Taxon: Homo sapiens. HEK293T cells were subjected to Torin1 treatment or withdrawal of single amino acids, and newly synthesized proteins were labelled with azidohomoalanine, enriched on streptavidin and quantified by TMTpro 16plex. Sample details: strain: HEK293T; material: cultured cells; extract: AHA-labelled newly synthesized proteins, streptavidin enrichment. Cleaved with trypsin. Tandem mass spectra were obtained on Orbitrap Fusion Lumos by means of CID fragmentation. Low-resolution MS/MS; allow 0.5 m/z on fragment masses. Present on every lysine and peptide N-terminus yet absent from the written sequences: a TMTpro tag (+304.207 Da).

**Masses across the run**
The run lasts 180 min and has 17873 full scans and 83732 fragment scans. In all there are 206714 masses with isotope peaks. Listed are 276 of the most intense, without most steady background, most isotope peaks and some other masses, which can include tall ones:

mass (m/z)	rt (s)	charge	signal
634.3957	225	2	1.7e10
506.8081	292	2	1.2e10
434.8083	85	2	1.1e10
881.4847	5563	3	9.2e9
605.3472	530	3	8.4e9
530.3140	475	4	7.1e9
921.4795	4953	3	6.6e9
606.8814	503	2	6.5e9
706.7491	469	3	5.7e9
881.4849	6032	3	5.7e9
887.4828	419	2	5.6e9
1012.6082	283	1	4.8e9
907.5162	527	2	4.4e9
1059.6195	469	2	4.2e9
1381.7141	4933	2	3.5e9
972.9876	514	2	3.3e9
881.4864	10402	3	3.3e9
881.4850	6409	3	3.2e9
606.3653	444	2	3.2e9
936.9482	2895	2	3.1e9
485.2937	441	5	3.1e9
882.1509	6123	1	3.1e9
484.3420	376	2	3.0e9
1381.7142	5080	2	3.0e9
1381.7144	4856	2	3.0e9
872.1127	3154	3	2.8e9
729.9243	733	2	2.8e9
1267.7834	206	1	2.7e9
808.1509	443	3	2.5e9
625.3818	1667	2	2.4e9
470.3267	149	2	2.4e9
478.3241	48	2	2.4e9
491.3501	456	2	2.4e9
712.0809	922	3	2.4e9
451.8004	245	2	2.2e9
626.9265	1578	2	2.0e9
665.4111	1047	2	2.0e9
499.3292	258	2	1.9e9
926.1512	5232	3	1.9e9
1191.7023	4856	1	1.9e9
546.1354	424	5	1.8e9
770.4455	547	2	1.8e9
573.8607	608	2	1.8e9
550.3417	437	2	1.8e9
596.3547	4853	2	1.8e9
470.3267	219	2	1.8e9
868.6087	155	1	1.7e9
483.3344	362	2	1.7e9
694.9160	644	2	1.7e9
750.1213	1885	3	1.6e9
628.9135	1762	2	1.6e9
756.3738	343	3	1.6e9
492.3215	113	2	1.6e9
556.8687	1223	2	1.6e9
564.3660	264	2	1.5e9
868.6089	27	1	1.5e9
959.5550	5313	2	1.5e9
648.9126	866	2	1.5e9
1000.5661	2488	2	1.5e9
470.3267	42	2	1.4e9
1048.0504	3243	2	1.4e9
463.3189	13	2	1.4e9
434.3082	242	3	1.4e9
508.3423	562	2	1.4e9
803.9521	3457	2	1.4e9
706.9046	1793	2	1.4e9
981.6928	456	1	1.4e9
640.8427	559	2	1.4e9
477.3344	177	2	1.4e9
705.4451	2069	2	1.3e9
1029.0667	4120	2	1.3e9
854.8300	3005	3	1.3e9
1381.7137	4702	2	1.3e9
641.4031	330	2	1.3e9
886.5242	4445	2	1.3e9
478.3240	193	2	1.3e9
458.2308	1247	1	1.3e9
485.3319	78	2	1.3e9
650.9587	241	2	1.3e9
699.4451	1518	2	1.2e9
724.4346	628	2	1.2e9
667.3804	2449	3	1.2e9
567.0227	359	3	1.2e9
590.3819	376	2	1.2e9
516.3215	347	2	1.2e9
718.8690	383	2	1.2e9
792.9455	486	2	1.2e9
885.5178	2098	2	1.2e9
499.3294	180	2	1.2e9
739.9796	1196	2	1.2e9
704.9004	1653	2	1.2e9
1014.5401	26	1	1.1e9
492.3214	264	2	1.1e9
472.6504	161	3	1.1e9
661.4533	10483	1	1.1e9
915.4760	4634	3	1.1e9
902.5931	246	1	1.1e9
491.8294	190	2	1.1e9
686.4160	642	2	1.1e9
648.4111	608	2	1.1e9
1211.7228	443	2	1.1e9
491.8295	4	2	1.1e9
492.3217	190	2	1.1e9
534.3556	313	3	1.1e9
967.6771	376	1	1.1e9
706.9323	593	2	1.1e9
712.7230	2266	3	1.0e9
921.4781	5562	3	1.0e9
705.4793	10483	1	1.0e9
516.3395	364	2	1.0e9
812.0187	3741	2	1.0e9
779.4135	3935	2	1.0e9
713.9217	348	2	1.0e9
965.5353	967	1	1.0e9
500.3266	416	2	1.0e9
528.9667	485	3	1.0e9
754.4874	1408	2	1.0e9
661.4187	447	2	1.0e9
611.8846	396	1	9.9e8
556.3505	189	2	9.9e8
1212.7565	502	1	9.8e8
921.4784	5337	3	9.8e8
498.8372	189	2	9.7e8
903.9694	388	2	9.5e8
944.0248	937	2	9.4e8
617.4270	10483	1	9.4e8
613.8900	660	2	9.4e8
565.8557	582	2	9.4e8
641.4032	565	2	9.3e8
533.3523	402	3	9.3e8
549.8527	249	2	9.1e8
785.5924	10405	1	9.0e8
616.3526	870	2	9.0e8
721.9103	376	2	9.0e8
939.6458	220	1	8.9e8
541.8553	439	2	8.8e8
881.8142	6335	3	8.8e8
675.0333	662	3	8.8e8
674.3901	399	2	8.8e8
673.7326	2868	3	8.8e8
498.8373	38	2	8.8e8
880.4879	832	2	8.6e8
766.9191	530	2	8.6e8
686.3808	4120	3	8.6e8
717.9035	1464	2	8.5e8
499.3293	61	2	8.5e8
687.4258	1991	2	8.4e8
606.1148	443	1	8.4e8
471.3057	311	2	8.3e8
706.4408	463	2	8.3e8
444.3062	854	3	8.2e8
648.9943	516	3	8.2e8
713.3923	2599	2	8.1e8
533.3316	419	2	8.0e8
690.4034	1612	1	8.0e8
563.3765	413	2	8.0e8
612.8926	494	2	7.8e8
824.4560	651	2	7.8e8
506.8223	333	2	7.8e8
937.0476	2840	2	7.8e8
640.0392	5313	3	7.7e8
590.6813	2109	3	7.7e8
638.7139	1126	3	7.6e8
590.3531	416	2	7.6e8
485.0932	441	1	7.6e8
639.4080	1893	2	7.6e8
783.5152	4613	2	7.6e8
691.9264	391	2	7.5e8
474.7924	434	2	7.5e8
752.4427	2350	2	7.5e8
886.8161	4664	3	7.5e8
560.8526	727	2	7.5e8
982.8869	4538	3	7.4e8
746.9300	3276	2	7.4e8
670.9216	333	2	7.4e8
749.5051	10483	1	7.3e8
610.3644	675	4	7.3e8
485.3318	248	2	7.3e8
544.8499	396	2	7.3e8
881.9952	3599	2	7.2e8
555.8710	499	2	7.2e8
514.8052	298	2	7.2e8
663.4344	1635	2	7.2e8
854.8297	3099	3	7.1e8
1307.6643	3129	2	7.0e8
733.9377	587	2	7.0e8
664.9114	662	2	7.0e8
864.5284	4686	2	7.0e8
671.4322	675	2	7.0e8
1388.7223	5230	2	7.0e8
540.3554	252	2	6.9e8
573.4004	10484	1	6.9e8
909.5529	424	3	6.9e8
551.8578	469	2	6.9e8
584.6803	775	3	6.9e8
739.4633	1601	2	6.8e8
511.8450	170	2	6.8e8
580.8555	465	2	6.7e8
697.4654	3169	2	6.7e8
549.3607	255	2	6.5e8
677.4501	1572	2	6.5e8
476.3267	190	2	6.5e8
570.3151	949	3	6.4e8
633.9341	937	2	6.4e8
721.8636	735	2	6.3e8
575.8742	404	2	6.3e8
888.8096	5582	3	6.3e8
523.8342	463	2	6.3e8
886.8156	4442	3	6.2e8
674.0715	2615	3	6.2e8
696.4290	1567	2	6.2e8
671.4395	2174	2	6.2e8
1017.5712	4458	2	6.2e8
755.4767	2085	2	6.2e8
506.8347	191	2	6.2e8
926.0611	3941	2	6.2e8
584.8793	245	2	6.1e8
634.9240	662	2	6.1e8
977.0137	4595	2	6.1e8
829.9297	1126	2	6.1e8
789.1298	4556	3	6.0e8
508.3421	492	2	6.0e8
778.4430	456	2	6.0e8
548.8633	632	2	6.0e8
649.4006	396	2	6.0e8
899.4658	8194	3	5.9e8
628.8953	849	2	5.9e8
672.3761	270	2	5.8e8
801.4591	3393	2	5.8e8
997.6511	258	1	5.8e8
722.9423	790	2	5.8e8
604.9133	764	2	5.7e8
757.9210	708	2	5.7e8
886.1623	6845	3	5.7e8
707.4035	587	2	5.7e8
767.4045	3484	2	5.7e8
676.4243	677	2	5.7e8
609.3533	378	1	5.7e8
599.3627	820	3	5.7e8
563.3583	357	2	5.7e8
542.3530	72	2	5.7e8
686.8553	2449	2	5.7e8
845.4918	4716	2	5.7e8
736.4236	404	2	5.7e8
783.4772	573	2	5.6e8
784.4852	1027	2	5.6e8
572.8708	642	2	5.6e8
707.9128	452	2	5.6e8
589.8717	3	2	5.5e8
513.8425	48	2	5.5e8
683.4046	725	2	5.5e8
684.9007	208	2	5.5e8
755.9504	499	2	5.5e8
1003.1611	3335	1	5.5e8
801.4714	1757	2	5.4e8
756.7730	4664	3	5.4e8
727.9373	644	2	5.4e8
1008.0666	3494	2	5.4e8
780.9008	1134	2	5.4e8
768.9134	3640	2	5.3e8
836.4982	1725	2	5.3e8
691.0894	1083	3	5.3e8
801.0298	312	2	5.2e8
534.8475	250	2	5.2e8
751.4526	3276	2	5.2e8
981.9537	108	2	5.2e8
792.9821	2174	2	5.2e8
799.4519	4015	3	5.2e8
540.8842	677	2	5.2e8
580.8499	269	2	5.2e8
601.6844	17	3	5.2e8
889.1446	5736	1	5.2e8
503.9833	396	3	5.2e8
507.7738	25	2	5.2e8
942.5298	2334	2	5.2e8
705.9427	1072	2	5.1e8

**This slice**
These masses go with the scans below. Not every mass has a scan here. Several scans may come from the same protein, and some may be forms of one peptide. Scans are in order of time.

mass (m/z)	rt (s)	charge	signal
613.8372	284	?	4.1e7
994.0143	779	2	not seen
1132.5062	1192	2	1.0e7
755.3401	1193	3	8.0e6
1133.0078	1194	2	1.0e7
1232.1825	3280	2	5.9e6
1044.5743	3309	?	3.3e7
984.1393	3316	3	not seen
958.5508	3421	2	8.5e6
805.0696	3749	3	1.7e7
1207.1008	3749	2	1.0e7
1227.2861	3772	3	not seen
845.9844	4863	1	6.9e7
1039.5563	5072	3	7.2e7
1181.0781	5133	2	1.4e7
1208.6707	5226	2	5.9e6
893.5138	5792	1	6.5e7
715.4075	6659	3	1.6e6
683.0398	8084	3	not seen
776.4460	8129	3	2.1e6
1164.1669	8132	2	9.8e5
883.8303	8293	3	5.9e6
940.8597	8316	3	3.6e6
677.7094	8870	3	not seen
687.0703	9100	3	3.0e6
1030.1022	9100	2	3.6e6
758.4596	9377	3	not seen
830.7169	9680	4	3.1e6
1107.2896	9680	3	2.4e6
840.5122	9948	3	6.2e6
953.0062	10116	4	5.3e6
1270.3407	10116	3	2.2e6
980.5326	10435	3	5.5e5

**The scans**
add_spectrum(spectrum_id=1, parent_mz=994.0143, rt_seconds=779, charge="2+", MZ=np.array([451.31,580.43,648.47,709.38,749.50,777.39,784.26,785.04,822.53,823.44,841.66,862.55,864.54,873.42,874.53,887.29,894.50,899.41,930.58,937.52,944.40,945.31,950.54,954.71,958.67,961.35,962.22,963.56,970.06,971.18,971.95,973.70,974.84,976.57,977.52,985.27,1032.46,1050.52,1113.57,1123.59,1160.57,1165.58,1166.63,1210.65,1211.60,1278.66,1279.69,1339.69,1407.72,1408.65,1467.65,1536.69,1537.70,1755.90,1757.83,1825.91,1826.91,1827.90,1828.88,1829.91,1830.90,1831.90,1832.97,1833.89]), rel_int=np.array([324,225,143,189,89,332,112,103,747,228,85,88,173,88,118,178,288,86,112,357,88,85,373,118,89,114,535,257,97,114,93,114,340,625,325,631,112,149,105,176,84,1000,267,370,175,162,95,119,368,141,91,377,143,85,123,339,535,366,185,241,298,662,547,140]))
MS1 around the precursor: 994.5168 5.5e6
Putative peptide: SQQESWDLEEK (prob. 0.99)
From: Centromere protein H (CENPH, Q9H3R5)
Identified fragments: 451.31 y1; 580.43 y2; 709.38 y3; 822.53 y4; 937.52 y5; 1123.59 y6; 1210.65 y7; 1339.69 y8; 1467.65 y9; 648.47 b3; 777.39 b4; 864.54 b5; 1050.52 b6; 1165.58 b7; 1278.66 b8; 1407.72 b9; 1536.69 b10; 1032.46 b6-H2O; 749.50 a4; 985.27 p-H2O^2; 823.44 y4+i; 1166.63 b7+i; 1211.60 y7+i; 1279.69 b8+i; 1408.65 b9+i; 1537.70 b10+i

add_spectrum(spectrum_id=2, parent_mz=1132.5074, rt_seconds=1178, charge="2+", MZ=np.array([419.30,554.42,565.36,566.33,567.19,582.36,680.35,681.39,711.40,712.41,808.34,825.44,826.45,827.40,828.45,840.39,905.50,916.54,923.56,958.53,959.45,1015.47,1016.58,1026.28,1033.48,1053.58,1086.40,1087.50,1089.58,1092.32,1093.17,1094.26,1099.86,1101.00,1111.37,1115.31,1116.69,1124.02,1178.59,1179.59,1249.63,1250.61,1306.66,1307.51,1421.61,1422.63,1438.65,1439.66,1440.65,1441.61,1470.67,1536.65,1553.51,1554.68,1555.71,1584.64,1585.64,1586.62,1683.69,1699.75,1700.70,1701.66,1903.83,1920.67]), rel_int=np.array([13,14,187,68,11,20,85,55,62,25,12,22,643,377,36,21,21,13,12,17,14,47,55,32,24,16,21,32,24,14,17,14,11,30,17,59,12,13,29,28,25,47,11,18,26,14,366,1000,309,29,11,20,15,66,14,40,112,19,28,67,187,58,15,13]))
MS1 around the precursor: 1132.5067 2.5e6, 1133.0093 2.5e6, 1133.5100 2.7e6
Putative peptide: GGYEDPYYGYDDGYAVR (prob. 0.99)
From: Heterogeneous nuclear ribonucleoprotein R (HNRNPR, O43390)
Identified fragments: 565.36 y5; 680.35 y6; 1015.47 y9; 1178.59 y10; 1438.65 y12; 419.30 b2; 582.36 b3; 711.40 b4; 826.45 b5; 1086.40 b7; 1249.63 b8; 1306.66 b9; 1584.64 b11; 1699.75 b12; 1421.61 y12-NH3; 1536.65 y13-NH3; 905.50 b6-H2O; 566.33 y5+i; 712.41 b4+i; 827.40 b5+i; 1179.59 y10+i; 1422.63 y12-NH3+i

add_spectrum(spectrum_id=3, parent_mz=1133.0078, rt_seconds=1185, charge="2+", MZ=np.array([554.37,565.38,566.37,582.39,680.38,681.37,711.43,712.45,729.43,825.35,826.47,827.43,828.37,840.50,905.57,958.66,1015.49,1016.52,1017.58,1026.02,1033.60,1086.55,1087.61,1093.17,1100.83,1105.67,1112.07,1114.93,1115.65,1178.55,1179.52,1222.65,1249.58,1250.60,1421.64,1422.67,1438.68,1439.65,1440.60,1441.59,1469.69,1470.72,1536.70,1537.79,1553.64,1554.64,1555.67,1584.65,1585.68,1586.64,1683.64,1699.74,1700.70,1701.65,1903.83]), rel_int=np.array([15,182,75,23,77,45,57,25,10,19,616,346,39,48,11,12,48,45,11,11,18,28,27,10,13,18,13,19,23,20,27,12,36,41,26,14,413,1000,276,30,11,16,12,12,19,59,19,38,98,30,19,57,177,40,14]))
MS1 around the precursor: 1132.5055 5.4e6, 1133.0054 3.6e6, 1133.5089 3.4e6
Putative peptide: GGYEDPYYGYDDGYAVR isolated at M+1 (prob. 0.99)
From: Heterogeneous nuclear ribonucleoprotein R (HNRNPR, O43390)
Identified fragments: 565.38 y5; 680.38 y6; 1015.49 y9; 1178.55 y10; 1438.68 y12; 582.39 b3; 711.43 b4; 826.47 b5; 1086.55 b7; 1249.58 b8; 1469.69 b10; 1584.65 b11; 1699.74 b12; 1421.64 y12-NH3; 554.37 a3; 566.37 y5+i; 681.37 y6+i; 712.45 b4+i; 827.43 b5+i; 1422.67 y12-NH3+i

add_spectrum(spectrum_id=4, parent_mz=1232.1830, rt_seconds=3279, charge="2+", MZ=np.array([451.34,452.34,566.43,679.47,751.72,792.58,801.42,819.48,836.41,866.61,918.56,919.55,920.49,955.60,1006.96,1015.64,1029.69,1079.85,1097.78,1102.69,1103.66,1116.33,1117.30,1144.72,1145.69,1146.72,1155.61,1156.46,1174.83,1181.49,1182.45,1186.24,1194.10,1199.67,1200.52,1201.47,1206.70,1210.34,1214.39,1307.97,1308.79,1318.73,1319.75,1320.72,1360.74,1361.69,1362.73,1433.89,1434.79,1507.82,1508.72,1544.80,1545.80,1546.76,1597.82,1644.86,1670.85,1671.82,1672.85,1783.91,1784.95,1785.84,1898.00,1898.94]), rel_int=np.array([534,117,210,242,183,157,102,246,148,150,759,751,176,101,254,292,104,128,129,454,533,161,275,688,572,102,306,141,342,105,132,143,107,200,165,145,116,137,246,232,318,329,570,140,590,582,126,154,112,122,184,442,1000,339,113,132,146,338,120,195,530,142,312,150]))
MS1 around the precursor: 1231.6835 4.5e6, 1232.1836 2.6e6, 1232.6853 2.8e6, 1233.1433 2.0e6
Putative peptide: PSTASAVPELATDPELEK (prob. 0.90); alternatively EKYDTDFYILDK isolated at M+1 (prob. 0.05)
From: N(6)-adenosine-methyltransferase catalytic subunit METTL3 (METTL3, Q86U44)
Identified fragments, taking the likeliest candidate: 451.34 y1; 1206.70 y8; 1319.75 y9; 1545.80 y11; 1644.86 y12; 819.48 b6; 918.56 b7; 1015.64 b8; 1144.72 b9; 1544.80 b13; 801.42 b6-H2O; 452.34 y1+i; 1145.69 b9+i; 1320.72 y9+i; 1546.76 y11+i

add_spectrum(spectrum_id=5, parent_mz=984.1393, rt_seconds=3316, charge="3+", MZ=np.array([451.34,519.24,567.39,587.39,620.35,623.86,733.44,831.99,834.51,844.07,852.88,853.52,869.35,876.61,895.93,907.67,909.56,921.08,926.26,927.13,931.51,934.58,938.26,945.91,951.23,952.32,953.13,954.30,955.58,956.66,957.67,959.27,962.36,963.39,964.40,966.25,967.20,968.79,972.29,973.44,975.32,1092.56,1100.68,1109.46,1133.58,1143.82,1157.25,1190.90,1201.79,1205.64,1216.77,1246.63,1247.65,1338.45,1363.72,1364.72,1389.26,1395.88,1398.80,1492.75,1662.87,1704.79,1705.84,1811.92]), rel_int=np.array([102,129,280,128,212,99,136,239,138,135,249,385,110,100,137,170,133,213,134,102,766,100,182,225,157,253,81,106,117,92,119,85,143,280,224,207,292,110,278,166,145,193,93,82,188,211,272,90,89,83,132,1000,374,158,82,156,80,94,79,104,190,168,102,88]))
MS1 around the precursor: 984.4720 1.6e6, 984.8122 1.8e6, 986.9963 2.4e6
Putative peptide: AEQENQELPDEGTLEETLTNETR (prob. 0.99)
From: Lipopolysaccharide-responsive and beige-like anchor protein (LRBA, P50851)
Identified fragments: 519.24 y4; 620.35 y5; 733.44 y6; 834.51 y7; 963.39 y8; 1092.56 y9; 1205.64 y10; 1363.72 y12; 1492.75 y13; 1704.79 y15; 852.88 y15^2; 909.56 y16^2; 1133.58 b7; 1246.63 b8; 1109.46 b17^2; 1216.77 b19^2; 1338.45 b21^2; 844.07 y15-H2O^2; 921.08 b14-H2O^2; 1100.68 b17-H2O^2; 1157.25 b18-H2O^2; 1247.65 b8+i; 1705.84 y15+i

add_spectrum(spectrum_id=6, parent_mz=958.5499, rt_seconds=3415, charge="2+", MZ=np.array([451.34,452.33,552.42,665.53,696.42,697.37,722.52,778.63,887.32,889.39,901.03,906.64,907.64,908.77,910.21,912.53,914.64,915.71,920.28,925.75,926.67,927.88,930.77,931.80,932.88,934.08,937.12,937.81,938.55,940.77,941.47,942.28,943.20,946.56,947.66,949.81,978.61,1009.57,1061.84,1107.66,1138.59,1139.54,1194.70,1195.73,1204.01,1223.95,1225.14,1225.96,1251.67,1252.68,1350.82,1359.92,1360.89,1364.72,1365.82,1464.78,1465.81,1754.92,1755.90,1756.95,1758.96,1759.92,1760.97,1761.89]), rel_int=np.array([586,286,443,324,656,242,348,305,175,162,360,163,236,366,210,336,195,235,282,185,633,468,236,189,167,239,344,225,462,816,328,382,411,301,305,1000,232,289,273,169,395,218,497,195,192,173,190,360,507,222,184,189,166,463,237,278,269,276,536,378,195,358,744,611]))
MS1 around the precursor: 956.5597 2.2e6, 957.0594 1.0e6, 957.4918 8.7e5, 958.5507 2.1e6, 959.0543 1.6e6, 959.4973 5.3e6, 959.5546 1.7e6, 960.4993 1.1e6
Putative peptide: FNGVSEAELLTK (prob. 0.99)
From: G/T mismatch-specific thymine DNA glycosylase (TDG, Q13569)
Identified fragments: 451.34 y1; 552.42 y2; 665.53 y3; 778.63 y4; 907.64 y5; 978.61 y6; 1107.66 y7; 1194.70 y8; 1350.82 y10; 1464.78 y11; 452.33 b1; 722.52 b4; 938.55 b6; 1009.57 b7; 1138.59 b8; 1251.67 b9; 1364.72 b10; 1465.81 b11; 949.81 p-H2O^2; 1139.54 b8+i; 1195.73 y8+i; 1252.68 b9+i; 1365.82 b10+i

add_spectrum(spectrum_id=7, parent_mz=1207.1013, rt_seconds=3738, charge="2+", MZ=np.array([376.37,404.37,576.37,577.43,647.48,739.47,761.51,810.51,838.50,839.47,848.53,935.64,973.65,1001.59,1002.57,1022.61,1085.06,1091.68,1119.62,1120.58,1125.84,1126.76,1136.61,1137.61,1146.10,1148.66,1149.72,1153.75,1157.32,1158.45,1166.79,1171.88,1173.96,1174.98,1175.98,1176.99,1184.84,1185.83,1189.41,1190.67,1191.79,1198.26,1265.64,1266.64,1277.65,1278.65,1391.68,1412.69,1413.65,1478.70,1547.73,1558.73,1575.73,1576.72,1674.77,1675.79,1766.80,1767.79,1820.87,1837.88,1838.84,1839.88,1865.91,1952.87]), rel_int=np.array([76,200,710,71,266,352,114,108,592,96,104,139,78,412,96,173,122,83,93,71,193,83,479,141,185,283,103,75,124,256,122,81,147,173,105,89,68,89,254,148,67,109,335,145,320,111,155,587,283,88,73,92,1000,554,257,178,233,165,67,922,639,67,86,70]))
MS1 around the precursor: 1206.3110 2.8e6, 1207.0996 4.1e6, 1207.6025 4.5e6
Putative peptide: VGDYVYFENSSSNPYLVR (prob. 0.99)
From: Metastasis-associated protein MTA2 (MTA2, O94776)
Identified fragments: 647.48 y5; 761.51 y6; 848.53 y7; 935.64 y8; 1022.61 y9; 1136.61 y10; 1265.64 y11; 1412.69 y12; 1575.73 y13; 1674.77 y14; 1837.88 y15; 1952.87 y16; 404.37 b1; 576.37 b3; 739.47 b4; 838.50 b5; 1001.59 b6; 1148.66 b7; 1277.65 b8; 1391.68 b9; 1478.70 b10; 1766.80 b13; 1119.62 y10-NH3; 1558.73 y13-NH3; 1820.87 y15-NH3; 1547.73 b11-H2O; 376.37 a1; 810.51 a5; 973.65 a6; 1198.26 p-H2O^2; 577.43 b3+i; 839.47 b5+i; 1002.57 b6+i; 1137.61 y10+i; 1149.72 b7+i; 1266.64 y11+i; 1278.65 b8+i; 1413.65 y12+i; 1576.72 y13+i; 1675.79 y14+i; 1767.79 b13+i; 1838.84 y15+i

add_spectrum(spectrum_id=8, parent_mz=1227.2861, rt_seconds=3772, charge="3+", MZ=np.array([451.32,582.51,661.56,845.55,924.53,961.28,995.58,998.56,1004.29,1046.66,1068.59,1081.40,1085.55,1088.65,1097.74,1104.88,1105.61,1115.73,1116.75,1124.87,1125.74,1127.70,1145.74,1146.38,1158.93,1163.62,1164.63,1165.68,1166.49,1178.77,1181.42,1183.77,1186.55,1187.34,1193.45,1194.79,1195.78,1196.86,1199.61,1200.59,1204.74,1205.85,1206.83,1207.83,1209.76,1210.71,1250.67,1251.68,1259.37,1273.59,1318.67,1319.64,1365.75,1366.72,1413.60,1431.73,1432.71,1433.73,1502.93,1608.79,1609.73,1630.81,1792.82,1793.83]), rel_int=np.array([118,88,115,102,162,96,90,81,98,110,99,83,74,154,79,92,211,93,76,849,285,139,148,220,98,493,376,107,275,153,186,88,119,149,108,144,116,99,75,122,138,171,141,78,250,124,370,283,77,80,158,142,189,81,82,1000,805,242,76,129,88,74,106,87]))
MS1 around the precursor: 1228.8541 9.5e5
Putative peptide: VEGSPTEEANLPTELQDNSLSPAASEAGEK isolated at M+1 (prob. 0.40); alternatively VEGSPTEEAN[+0.9840]LPTELQDNSLSPAASEAGEK (prob. 0.15); alternatively VEGSPTEEANLPTELQDN[+0.9840]SLSPAASEAGEK (prob. 0.15); alternatively VEGSPTEEANLPTELQ[+0.9840]DNSLSPAASEAGEK (prob. 0.10); alternatively something unlisted (prob. 0.20)
From: Lipopolysaccharide-responsive and beige-like anchor protein (LRBA, P50851)
Identified fragments, taking the likeliest candidate: 451.32 y1; 924.53 y6; 995.58 y7; 1163.62 y9; 582.51 y9^2; 1250.67 y10; 961.28 y16^2; 1124.87 y19^2; 1181.42 y20^2; 1273.59 y22^2; 1204.74 b9; 1318.67 b10; 1431.73 b11; 1158.93 b19^2; 1186.55 b9-H2O; 1105.61 a8; 1164.63 y9+i; 1251.68 y10+i; 1319.64 b10+i; 1432.71 b11+i

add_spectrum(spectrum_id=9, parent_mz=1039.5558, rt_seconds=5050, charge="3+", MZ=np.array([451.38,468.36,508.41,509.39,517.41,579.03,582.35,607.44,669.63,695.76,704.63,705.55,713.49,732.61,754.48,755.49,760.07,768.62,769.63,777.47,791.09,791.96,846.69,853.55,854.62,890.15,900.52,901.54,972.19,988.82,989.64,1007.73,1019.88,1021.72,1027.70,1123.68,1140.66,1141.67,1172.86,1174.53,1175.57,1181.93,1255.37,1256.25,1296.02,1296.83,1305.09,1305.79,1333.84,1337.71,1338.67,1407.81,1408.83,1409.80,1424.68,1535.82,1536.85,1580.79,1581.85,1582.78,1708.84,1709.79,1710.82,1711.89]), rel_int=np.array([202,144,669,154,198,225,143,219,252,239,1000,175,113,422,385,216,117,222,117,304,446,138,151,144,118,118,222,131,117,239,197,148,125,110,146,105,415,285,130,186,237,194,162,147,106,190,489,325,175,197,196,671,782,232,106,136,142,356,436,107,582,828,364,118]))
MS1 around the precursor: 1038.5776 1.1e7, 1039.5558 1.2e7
Putative peptide: YGGPPPDSVYSGVQPGIGTEVFVGK isolated at M+1 (prob. 0.35); alternatively YGGPPPDSVYSGVQ[+0.9840]PGIGTEVFVGK (prob. 0.35); alternatively something unlisted (prob. 0.30)
From: Heterogeneous nuclear ribonucleoprotein R (HNRNPR, O43390), if the peptide is right
Identified fragments, taking the likeliest candidate: 451.38 y1; 508.41 y2; 607.44 y3; 754.48 y4; 853.55 y5; 1140.66 y8; 1407.81 y11; 704.63 y11^2; 1535.82 y12; 768.62 y12^2; 846.69 y14^2; 890.15 y15^2; 468.36 b1; 582.35 b3; 1174.53 b9; 1337.71 b10; 1424.68 b11; 1580.79 b13; 791.09 b13^2; 1708.84 b14; 988.82 b17^2; 1181.93 b21^2; 1255.37 b22^2; 1305.09 b23^2; 732.61 b12-H2O^2; 509.39 y2+i; 755.49 y4+i; 1141.67 y8+i; 1338.67 b10+i; 1536.85 y12+i; 1581.85 b13+i

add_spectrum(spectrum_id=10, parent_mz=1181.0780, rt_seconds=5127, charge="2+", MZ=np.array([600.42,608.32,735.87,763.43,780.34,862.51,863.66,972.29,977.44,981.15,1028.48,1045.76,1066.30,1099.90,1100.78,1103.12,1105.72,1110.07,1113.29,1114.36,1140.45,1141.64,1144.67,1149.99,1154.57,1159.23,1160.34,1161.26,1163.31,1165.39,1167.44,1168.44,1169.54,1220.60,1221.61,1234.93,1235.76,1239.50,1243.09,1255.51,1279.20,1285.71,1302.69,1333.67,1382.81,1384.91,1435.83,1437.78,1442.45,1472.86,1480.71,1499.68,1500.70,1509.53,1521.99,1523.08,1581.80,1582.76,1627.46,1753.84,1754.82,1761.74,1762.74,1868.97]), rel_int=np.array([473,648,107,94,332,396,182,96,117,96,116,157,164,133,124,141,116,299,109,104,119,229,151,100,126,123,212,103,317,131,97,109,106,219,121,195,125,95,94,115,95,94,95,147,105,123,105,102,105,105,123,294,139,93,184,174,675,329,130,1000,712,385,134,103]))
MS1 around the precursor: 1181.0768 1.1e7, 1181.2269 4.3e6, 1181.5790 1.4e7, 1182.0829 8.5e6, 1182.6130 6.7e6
Putative peptide: no reliable match

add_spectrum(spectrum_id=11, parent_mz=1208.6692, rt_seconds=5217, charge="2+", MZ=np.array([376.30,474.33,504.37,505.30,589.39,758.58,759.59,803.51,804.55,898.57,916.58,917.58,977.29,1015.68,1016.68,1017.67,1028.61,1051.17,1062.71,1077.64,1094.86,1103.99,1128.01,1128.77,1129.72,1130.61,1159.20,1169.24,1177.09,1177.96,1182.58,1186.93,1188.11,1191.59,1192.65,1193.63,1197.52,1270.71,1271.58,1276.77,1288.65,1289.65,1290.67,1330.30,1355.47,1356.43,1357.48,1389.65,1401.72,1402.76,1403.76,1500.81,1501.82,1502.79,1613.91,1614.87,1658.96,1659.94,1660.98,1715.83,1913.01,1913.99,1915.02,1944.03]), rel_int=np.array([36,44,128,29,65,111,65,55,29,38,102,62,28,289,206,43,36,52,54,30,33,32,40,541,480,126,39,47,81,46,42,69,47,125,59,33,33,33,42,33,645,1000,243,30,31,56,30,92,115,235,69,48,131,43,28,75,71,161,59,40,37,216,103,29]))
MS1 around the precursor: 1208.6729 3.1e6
Putative peptide: AQPTTLVLPPQYVDDVISR (prob. 0.99)
From: Mediator of RNA polymerase II transcription subunit 27 (MED27, Q6P2C8)
Identified fragments: 474.33 y4; 589.39 y5; 1191.59 y10; 1288.65 y11; 1401.72 y12; 1500.81 y13; 1913.01 y17; 376.30 b1; 504.37 b2; 916.58 b6; 1015.68 b7; 1128.77 b8; 1077.64 y9-NH3; 1270.71 y11-H2O; 1271.58 y11-NH3; 898.57 b6-H2O; 505.30 b2+i; 917.58 b6+i; 1016.68 b7+i; 1129.72 b8+i; 1192.65 y10+i

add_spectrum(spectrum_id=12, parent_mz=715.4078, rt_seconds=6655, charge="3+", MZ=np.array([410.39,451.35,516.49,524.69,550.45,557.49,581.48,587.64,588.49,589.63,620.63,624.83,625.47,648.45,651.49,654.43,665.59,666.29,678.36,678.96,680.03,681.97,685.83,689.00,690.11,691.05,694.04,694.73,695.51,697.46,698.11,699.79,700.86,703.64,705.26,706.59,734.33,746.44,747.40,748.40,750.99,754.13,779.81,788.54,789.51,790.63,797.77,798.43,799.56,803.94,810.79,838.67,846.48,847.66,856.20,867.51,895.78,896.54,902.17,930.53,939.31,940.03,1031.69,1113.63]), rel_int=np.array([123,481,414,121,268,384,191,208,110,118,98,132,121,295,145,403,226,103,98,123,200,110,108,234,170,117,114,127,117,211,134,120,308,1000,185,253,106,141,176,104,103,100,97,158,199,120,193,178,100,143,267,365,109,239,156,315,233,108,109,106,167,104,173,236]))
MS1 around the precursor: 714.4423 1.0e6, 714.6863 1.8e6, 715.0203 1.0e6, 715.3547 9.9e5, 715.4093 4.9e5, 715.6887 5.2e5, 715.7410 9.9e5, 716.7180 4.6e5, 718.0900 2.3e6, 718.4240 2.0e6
Putative peptide: VAVMFNFPDPATVK (prob. 0.90)
From: Lipopolysaccharide-responsive and beige-like anchor protein (LRBA, P50851)
Identified fragments: 451.35 y1; 550.45 y2; 651.49 y3; 1031.69 y7; 516.49 y7^2; 1113.63 b7; 557.49 b7^2; 747.40 b11^2; 847.66 b13^2; 654.43 b9-H2O^2; 838.67 b13-H2O^2

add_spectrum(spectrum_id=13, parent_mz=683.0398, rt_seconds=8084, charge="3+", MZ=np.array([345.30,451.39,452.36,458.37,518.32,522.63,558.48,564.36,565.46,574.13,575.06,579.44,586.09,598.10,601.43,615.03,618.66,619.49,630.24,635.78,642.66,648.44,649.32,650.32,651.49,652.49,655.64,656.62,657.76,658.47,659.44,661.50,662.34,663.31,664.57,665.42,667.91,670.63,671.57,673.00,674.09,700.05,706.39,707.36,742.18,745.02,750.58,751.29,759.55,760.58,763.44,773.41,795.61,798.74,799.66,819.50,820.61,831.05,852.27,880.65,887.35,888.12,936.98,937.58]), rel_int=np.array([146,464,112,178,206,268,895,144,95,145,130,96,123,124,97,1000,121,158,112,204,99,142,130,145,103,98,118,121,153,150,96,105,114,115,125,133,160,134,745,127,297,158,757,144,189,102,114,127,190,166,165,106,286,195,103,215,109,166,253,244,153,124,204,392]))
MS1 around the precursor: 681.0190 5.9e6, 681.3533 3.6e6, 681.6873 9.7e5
Putative peptide: EPAAEIEALLGM[+15.9949]DLVR (prob. 0.90)
From: Secernin-1 (SCRN1, Q12765)
Identified fragments: 706.39 y6; 819.50 y7; 558.48 b8^2; 615.03 b9^2; 671.57 b10^2; 700.05 b11^2; 773.41 b12^2; 831.05 b13^2; 936.98 b15^2; 707.36 y6+i; 820.61 y7+i

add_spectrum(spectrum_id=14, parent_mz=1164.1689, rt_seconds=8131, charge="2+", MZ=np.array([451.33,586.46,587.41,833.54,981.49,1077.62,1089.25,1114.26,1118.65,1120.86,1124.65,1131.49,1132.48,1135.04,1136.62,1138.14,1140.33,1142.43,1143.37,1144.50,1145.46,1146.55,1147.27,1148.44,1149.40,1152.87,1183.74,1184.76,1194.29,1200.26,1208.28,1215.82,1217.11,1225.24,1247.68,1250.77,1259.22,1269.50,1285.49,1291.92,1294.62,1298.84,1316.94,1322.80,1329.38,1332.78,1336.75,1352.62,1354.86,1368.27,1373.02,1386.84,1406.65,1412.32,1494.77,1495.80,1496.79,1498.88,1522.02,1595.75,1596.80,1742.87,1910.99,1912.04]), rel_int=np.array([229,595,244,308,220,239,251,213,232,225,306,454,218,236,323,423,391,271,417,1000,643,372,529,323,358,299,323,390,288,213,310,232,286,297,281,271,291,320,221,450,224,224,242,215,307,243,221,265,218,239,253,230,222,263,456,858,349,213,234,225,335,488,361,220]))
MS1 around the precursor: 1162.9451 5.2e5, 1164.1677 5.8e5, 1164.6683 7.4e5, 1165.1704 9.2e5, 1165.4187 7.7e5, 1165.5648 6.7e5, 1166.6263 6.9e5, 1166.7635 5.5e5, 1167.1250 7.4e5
Putative peptide: ISVQTPVDQLLQDGLQLR (prob. 0.90)
From: Myotubularin-related protein 5 (SBF1, O95248)
Identified fragments: 586.46 y5; 1183.74 y10; 1298.84 y11; 1494.77 y13; 1595.75 y14; 833.54 b5; 1144.50 b8; 1498.88 b11; 587.41 y5+i; 1145.46 b8+i

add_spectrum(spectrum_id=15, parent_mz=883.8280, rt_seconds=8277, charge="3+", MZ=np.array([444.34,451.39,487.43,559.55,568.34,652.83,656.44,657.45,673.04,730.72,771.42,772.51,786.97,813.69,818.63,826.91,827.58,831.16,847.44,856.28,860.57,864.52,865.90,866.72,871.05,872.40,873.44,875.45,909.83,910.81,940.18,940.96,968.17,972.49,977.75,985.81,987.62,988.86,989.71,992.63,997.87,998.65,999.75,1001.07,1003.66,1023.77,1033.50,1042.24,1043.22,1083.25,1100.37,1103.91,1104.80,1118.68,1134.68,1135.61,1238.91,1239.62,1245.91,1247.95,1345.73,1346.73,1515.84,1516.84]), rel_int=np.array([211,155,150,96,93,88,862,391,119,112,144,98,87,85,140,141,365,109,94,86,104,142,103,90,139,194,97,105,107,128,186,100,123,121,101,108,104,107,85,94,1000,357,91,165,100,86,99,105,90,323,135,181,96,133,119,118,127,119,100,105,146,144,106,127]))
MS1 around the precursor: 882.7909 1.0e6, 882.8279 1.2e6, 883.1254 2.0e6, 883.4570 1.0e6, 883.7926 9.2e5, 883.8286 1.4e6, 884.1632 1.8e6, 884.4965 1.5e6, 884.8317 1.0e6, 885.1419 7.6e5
Putative peptide: WITLGNQLDGIHLLDPDVVAR (prob. 0.99)
From: N(6)-adenosine-methyltransferase catalytic subunit METTL3 (METTL3, Q86U44)
Identified fragments: 444.34 y4; 656.44 y6; 771.42 y7; 1134.68 y10; 652.83 y12^2; 831.16 y15^2; 1023.77 y19^2; 1345.73 b9; 826.91 b12^2; 940.18 b14^2; 997.87 b15^2; 1103.91 b17^2; 1515.84 b11 or y14-NH3; 657.45 y6+i; 1346.73 b9+i

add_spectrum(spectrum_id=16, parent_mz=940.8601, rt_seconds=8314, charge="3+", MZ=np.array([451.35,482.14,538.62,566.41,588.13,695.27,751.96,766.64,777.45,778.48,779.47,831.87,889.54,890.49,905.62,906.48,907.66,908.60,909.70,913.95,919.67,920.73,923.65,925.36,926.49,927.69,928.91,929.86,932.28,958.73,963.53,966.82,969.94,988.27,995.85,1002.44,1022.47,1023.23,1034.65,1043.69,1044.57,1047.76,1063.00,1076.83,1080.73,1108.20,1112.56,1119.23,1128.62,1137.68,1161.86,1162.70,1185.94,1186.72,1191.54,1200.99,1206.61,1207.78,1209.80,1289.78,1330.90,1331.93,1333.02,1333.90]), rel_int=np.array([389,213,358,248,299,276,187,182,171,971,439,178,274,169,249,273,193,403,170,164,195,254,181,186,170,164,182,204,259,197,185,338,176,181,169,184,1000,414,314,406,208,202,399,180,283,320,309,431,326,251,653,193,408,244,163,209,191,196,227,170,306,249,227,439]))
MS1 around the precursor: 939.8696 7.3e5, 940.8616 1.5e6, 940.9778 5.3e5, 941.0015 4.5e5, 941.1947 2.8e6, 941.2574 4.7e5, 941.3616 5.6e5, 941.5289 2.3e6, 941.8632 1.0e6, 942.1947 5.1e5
Putative peptide: VTGLTEGLVDVILYHQPDDK (prob. 0.99)
From: a variant or close relative of Heterogeneous nuclear ribonucleoprotein R (HNRNPR, O43390)
Identified fragments: 451.35 y1; 566.41 y2; 778.48 y4; 906.48 y5; 1043.69 y6; 1206.61 y7; 766.64 y10^2; 958.73 y14^2; 905.62 b6; 1289.78 b10; 695.27 b11^2; 1022.47 b16^2; 1185.94 b19^2; 1119.23 b18-H2O^2; 889.54 b14^2 or y5-NH3; 779.47 y4+i; 907.66 y5+i; 1044.57 y6+i

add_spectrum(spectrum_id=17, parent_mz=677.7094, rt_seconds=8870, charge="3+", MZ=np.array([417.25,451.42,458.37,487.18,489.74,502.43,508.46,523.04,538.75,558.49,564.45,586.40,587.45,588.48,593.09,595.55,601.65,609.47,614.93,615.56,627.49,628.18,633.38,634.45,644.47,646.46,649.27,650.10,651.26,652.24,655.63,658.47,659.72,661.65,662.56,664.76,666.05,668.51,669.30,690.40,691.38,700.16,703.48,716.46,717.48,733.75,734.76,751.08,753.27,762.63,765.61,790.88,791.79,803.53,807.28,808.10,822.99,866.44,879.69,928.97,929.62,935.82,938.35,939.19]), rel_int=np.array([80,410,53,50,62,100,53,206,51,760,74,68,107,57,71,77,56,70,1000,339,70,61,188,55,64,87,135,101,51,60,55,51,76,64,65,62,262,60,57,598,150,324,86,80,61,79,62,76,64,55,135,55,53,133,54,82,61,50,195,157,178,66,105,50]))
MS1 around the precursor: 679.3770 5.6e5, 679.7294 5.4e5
Relative to scan 13, this peptide measures about 15.99 Da lighter. The peaks in common include scan 13's b8^2, b9^2 and b11^2. Shifted by that mass, divided by the ion's charge: that scan's b12^2 to 765.61, b15^2 to 928.97, y6 to 690.40, y7 to 803.53.
Putative peptide: EPAAEIEALLGMDLVR (prob. 0.99)
From: Secernin-1 (SCRN1, Q12765)
Identified fragments: 502.43 y4; 633.38 y5; 690.40 y6; 803.53 y7; 615.56 y11^2; 523.04 b7^2; 558.49 b8^2; 614.93 b9^2; 700.16 b11^2; 765.61 b12^2; 879.69 b14^2; 928.97 b15^2; 634.45 y5+i; 691.38 y6+i

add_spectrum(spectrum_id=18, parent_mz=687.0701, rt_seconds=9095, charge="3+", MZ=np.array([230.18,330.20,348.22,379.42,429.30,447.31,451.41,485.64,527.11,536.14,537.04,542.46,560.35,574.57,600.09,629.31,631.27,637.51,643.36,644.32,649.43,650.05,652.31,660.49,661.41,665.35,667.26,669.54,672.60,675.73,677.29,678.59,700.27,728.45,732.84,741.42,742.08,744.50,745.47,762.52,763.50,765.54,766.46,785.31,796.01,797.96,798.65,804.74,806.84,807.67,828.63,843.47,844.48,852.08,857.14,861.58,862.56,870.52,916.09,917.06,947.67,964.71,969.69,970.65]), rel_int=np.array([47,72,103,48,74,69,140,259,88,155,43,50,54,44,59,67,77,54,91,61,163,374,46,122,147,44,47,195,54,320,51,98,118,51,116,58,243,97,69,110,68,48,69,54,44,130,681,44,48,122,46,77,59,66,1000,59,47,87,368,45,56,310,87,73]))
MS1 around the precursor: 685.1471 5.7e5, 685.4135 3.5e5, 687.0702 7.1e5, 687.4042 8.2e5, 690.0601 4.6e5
Putative peptide: LLEPLVTQVTTLVNTN (prob. 0.90)
From: Catenin alpha-1 (CTNNA1, P35221)
Identified fragments: 348.22 y3; 447.31 y4; 560.35 y5; 661.41 y6; 762.52 y7; 861.58 y8; 660.49 b3; 870.52 b5; 969.69 b6; 536.14 b7^2; 600.09 b8^2; 649.43 b9^2; 700.27 b10^2; 330.20 y3-H2O; 429.30 y4-H2O; 643.36 y6-H2O; 744.50 y7-H2O; 843.47 y8-H2O; 797.96 b12-H2O^2; 763.50 y7+i

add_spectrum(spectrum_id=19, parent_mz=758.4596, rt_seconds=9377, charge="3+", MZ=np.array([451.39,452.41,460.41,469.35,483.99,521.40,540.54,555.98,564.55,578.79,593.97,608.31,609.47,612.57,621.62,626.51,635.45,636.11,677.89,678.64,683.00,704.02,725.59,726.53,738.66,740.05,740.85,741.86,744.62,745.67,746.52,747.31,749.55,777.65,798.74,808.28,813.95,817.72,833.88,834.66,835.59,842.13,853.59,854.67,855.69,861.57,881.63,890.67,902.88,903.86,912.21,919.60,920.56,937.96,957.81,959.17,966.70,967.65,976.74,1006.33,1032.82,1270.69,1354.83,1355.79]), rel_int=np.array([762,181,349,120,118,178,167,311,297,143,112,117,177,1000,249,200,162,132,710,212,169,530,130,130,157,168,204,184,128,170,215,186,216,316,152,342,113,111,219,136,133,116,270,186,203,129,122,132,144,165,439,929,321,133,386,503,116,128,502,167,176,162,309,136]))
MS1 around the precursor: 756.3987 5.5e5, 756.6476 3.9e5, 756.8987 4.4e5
Putative peptide: FLVTYISLLPEEIK (prob. 0.90)
From: tRNA (guanosine(18)-2'-O)-methyltransferase TARBP1 (TARBP1, Q13395)
Identified fragments: 451.39 y1; 564.55 y2; 919.60 y5; 460.41 y5^2; 1032.82 y6; 621.62 b8^2; 1354.83 b9; 677.89 b9^2; 555.98 b7-H2O^2; 612.57 b8-H2O^2; 920.56 y5+i; 1355.79 b9+i

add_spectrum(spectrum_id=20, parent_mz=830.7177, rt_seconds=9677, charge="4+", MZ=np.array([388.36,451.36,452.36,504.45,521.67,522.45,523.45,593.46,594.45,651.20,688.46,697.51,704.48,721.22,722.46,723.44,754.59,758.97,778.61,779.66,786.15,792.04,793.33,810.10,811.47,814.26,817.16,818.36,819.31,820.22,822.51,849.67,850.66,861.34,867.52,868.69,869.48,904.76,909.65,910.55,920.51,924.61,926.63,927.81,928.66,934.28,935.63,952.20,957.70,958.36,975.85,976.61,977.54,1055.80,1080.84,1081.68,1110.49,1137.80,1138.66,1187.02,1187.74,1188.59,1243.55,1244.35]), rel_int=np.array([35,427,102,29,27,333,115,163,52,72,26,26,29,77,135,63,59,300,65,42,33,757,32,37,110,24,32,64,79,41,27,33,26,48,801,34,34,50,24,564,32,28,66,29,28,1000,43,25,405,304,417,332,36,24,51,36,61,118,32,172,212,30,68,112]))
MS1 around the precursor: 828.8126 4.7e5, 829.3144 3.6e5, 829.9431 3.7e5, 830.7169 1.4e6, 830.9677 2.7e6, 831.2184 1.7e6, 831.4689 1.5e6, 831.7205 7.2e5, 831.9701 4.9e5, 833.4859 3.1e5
Putative peptide: AVMDHVSDSFLETNVPLLVLIEAAK (prob. 0.99)
From: Catenin alpha-1 (CTNNA1, P35221)
Identified fragments: 451.36 y1; 522.45 y2; 593.46 y3; 722.46 y4; 867.52 y21^3; 957.70 b6; 975.85 b15^2; 1187.02 b19^2; 704.48 y4-H2O; 452.36 y1+i; 523.45 y2+i; 594.45 y3+i; 723.44 y4+i

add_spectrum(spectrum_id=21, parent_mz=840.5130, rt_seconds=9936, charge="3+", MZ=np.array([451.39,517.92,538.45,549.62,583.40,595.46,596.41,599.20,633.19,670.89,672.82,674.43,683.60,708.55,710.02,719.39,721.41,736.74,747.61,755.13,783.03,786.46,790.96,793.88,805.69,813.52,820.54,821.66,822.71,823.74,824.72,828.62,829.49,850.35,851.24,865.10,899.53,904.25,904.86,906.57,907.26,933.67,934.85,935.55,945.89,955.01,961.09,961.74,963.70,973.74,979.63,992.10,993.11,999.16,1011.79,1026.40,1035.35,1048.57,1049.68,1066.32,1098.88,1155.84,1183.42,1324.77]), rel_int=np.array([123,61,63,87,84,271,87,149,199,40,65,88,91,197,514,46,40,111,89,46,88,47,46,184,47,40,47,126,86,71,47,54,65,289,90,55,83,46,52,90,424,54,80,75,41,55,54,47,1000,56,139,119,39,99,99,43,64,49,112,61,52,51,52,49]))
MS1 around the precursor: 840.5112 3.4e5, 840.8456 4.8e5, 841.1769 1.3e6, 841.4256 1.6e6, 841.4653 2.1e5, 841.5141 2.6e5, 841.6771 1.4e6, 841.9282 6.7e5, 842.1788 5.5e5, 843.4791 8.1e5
Putative peptide: ITTVIQHVFQNLILGSK (prob. 0.99)
From: Centromere protein H (CENPH, Q9H3R5)
Identified fragments: 451.39 y1; 538.45 y2; 595.46 y3; 708.55 y4; 821.66 y5; 934.85 y6; 719.39 b4; 549.62 b7^2; 599.20 b8^2; 736.74 b10^2; 793.88 b11^2; 850.35 b12^2; 906.57 b13^2; 1035.35 b16^2; 596.41 y3+i; 822.71 y5+i

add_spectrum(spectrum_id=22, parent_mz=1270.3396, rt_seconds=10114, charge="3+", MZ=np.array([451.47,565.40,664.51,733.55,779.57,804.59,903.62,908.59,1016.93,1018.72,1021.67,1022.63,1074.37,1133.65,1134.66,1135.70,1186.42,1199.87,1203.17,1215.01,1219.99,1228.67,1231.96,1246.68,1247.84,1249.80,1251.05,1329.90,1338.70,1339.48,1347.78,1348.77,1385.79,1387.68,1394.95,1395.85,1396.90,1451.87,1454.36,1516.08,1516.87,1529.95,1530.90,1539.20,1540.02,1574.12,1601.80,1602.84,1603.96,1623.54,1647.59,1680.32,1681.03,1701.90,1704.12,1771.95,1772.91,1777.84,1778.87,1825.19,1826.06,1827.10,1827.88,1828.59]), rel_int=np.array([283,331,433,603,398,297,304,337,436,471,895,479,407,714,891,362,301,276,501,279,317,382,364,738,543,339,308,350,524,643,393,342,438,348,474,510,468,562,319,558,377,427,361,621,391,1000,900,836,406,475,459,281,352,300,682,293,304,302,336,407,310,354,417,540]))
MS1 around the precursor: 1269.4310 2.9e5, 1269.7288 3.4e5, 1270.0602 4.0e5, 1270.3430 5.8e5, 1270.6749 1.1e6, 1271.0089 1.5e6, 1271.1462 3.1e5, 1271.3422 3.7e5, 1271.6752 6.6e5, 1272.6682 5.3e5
Putative peptide: VLTDAVDDITSIDDFLAVSENHILEDVNK (prob. 0.99)
From: Catenin alpha-1 (CTNNA1, P35221)
Identified fragments: 451.47 y1; 565.40 y2; 664.51 y3; 779.57 y4; 908.59 y5; 1021.67 y6; 1134.66 y7; 1385.79 y9; 1601.80 y11; 1771.95 y13; 1016.93 y15^2; 1074.37 y16^2; 1231.96 y19^2; 1539.20 y25^2; 733.55 b4; 804.59 b5; 903.62 b6; 1018.72 b7; 1133.65 b8; 1246.68 b9; 1347.78 b10; 1777.84 b14; 1394.95 b23^2; 1516.08 b25^2; 1680.32 b28^2; 1228.67 b9-H2O; 1022.63 y6+i; 1135.70 y7+i; 1247.84 b9+i; 1348.77 b10+i; 1602.84 y11+i; 1772.91 y13+i; 1778.87 b14+i

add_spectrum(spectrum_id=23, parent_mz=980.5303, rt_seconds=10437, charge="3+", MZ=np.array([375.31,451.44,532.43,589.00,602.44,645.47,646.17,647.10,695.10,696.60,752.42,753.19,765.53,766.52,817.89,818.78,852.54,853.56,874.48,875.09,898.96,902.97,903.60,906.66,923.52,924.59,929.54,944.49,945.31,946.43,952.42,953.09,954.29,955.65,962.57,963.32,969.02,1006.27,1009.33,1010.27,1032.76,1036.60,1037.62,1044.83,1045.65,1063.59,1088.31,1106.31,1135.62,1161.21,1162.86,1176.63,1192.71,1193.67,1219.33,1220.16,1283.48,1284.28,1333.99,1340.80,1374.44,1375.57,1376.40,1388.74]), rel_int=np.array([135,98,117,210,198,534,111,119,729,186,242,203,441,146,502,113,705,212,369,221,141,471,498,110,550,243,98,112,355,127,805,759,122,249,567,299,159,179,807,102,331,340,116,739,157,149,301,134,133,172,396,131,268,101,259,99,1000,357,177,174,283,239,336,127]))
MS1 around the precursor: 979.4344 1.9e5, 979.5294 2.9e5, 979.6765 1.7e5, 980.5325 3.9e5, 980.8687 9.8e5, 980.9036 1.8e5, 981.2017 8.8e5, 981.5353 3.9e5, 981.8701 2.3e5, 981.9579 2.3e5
Putative peptide: VDNMIADLLVDMLGVLASYNLTVR (prob. 0.99)
From: Lipopolysaccharide-responsive and beige-like anchor protein (LRBA, P50851)
Identified fragments: 375.31 y3; 602.44 y5; 765.53 y6; 852.54 y7; 923.52 y8; 1036.60 y9; 1135.62 y10; 1192.71 y11; 1063.59 b7; 532.43 b7^2; 1176.63 b8; 1388.74 b10; 817.89 b12^2; 874.48 b13^2; 902.97 b14^2; 952.42 b15^2; 1009.33 b16^2; 1044.83 b17^2; 1088.31 b18^2; 1283.48 b21^2; 1333.99 b22^2; 1374.44 b23-H2O^2; 766.52 y6+i; 853.56 y7+i; 924.59 y8+i; 1037.62 y9+i; 1193.67 y11+i

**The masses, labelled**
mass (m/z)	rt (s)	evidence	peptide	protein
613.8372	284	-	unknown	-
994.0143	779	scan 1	SQQESWDLEEK	CENPH
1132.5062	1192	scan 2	GGYEDPYYGYDDGYAVR	HNRNPR
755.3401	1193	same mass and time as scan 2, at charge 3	GGYEDPYYGYDDGYAVR	HNRNPR
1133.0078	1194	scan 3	GGYEDPYYGYDDGYAVR isolated at M+1	HNRNPR
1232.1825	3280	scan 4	PSTASAVPELATDPELEK	METTL3
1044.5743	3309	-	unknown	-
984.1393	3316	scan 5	AEQENQELPDEGTLEETLTNETR	LRBA
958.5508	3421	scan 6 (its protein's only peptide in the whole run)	FNGVSEAELLTK	TDG (rests on one peptide)
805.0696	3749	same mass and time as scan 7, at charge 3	VGDYVYFENSSSNPYLVR	MTA2
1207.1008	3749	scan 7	VGDYVYFENSSSNPYLVR	MTA2
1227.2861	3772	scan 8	VEGSPTEEANLPTELQDNSLSPAASEAGEK isolated at M+1 (modification uncertain)	LRBA
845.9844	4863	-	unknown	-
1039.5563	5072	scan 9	YGGPPPDSVYSGVQPGIGTEVFVGK isolated at M+1 (only a guess)	HNRNPR, if the peptide is right
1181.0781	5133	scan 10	unknown	-
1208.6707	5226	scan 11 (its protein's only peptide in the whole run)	AQPTTLVLPPQYVDDVISR	MED27 (rests on one peptide)
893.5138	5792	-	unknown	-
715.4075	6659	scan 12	VAVMFNFPDPATVK	LRBA
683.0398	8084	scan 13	EPAAEIEALLGM[+15.9949]DLVR	SCRN1
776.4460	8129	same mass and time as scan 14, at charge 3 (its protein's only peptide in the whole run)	ISVQTPVDQLLQDGLQLR	SBF1 (rests on one peptide)
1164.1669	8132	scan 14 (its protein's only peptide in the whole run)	ISVQTPVDQLLQDGLQLR	SBF1 (rests on one peptide)
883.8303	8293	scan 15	WITLGNQLDGIHLLDPDVVAR	METTL3
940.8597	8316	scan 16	VTGLTEGLVDVILYHQPDDK	a variant or close relative of HNRNPR
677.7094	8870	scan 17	EPAAEIEALLGMDLVR	SCRN1
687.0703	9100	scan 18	LLEPLVTQVTTLVNTN	CTNNA1
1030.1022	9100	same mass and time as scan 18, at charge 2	LLEPLVTQVTTLVNTN	CTNNA1
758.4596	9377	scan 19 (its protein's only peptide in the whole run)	FLVTYISLLPEEIK	TARBP1 (rests on one peptide)
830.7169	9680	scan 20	AVMDHVSDSFLETNVPLLVLIEAAK	CTNNA1
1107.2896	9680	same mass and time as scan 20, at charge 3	AVMDHVSDSFLETNVPLLVLIEAAK	CTNNA1
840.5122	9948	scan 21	ITTVIQHVFQNLILGSK	CENPH
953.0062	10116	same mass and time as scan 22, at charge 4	VLTDAVDDITSIDDFLAVSENHILEDVNK	CTNNA1
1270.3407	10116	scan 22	VLTDAVDDITSIDDFLAVSENHILEDVNK	CTNNA1
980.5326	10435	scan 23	VDNMIADLLVDMLGVLASYNLTVR	LRBA

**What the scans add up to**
- Scans 1 and 21: 2 peptides of Centromere protein H (CENPH, Q9H3R5). These scans cover residues 143-153 and 208-224 of its 247 residues.
- Scans 2, 3 and 16: 2 peptides of Heterogeneous nuclear ribonucleoprotein R (HNRNPR, O43390) or of its close relatives. Scan 9 may belong here too.
- Scans 4 and 15: 2 peptides of N(6)-adenosine-methyltransferase catalytic subunit METTL3 (METTL3, Q86U44). These scans cover residues 63-80 and 544-564 of its 580 residues.
- Scans 5, 8, 12 and 23: 4 peptides of Lipopolysaccharide-responsive and beige-like anchor protein (LRBA, P50851). These scans cover residues 144-167, 1021-1043, 1115-1144 and 2161-2174 of its 2863 residues.
- Scans 18, 20 and 22: 3 peptides of Catenin alpha-1 (CTNNA1, P35221). These scans cover residues 28-43, 385-409 and 497-525 of its 906 residues.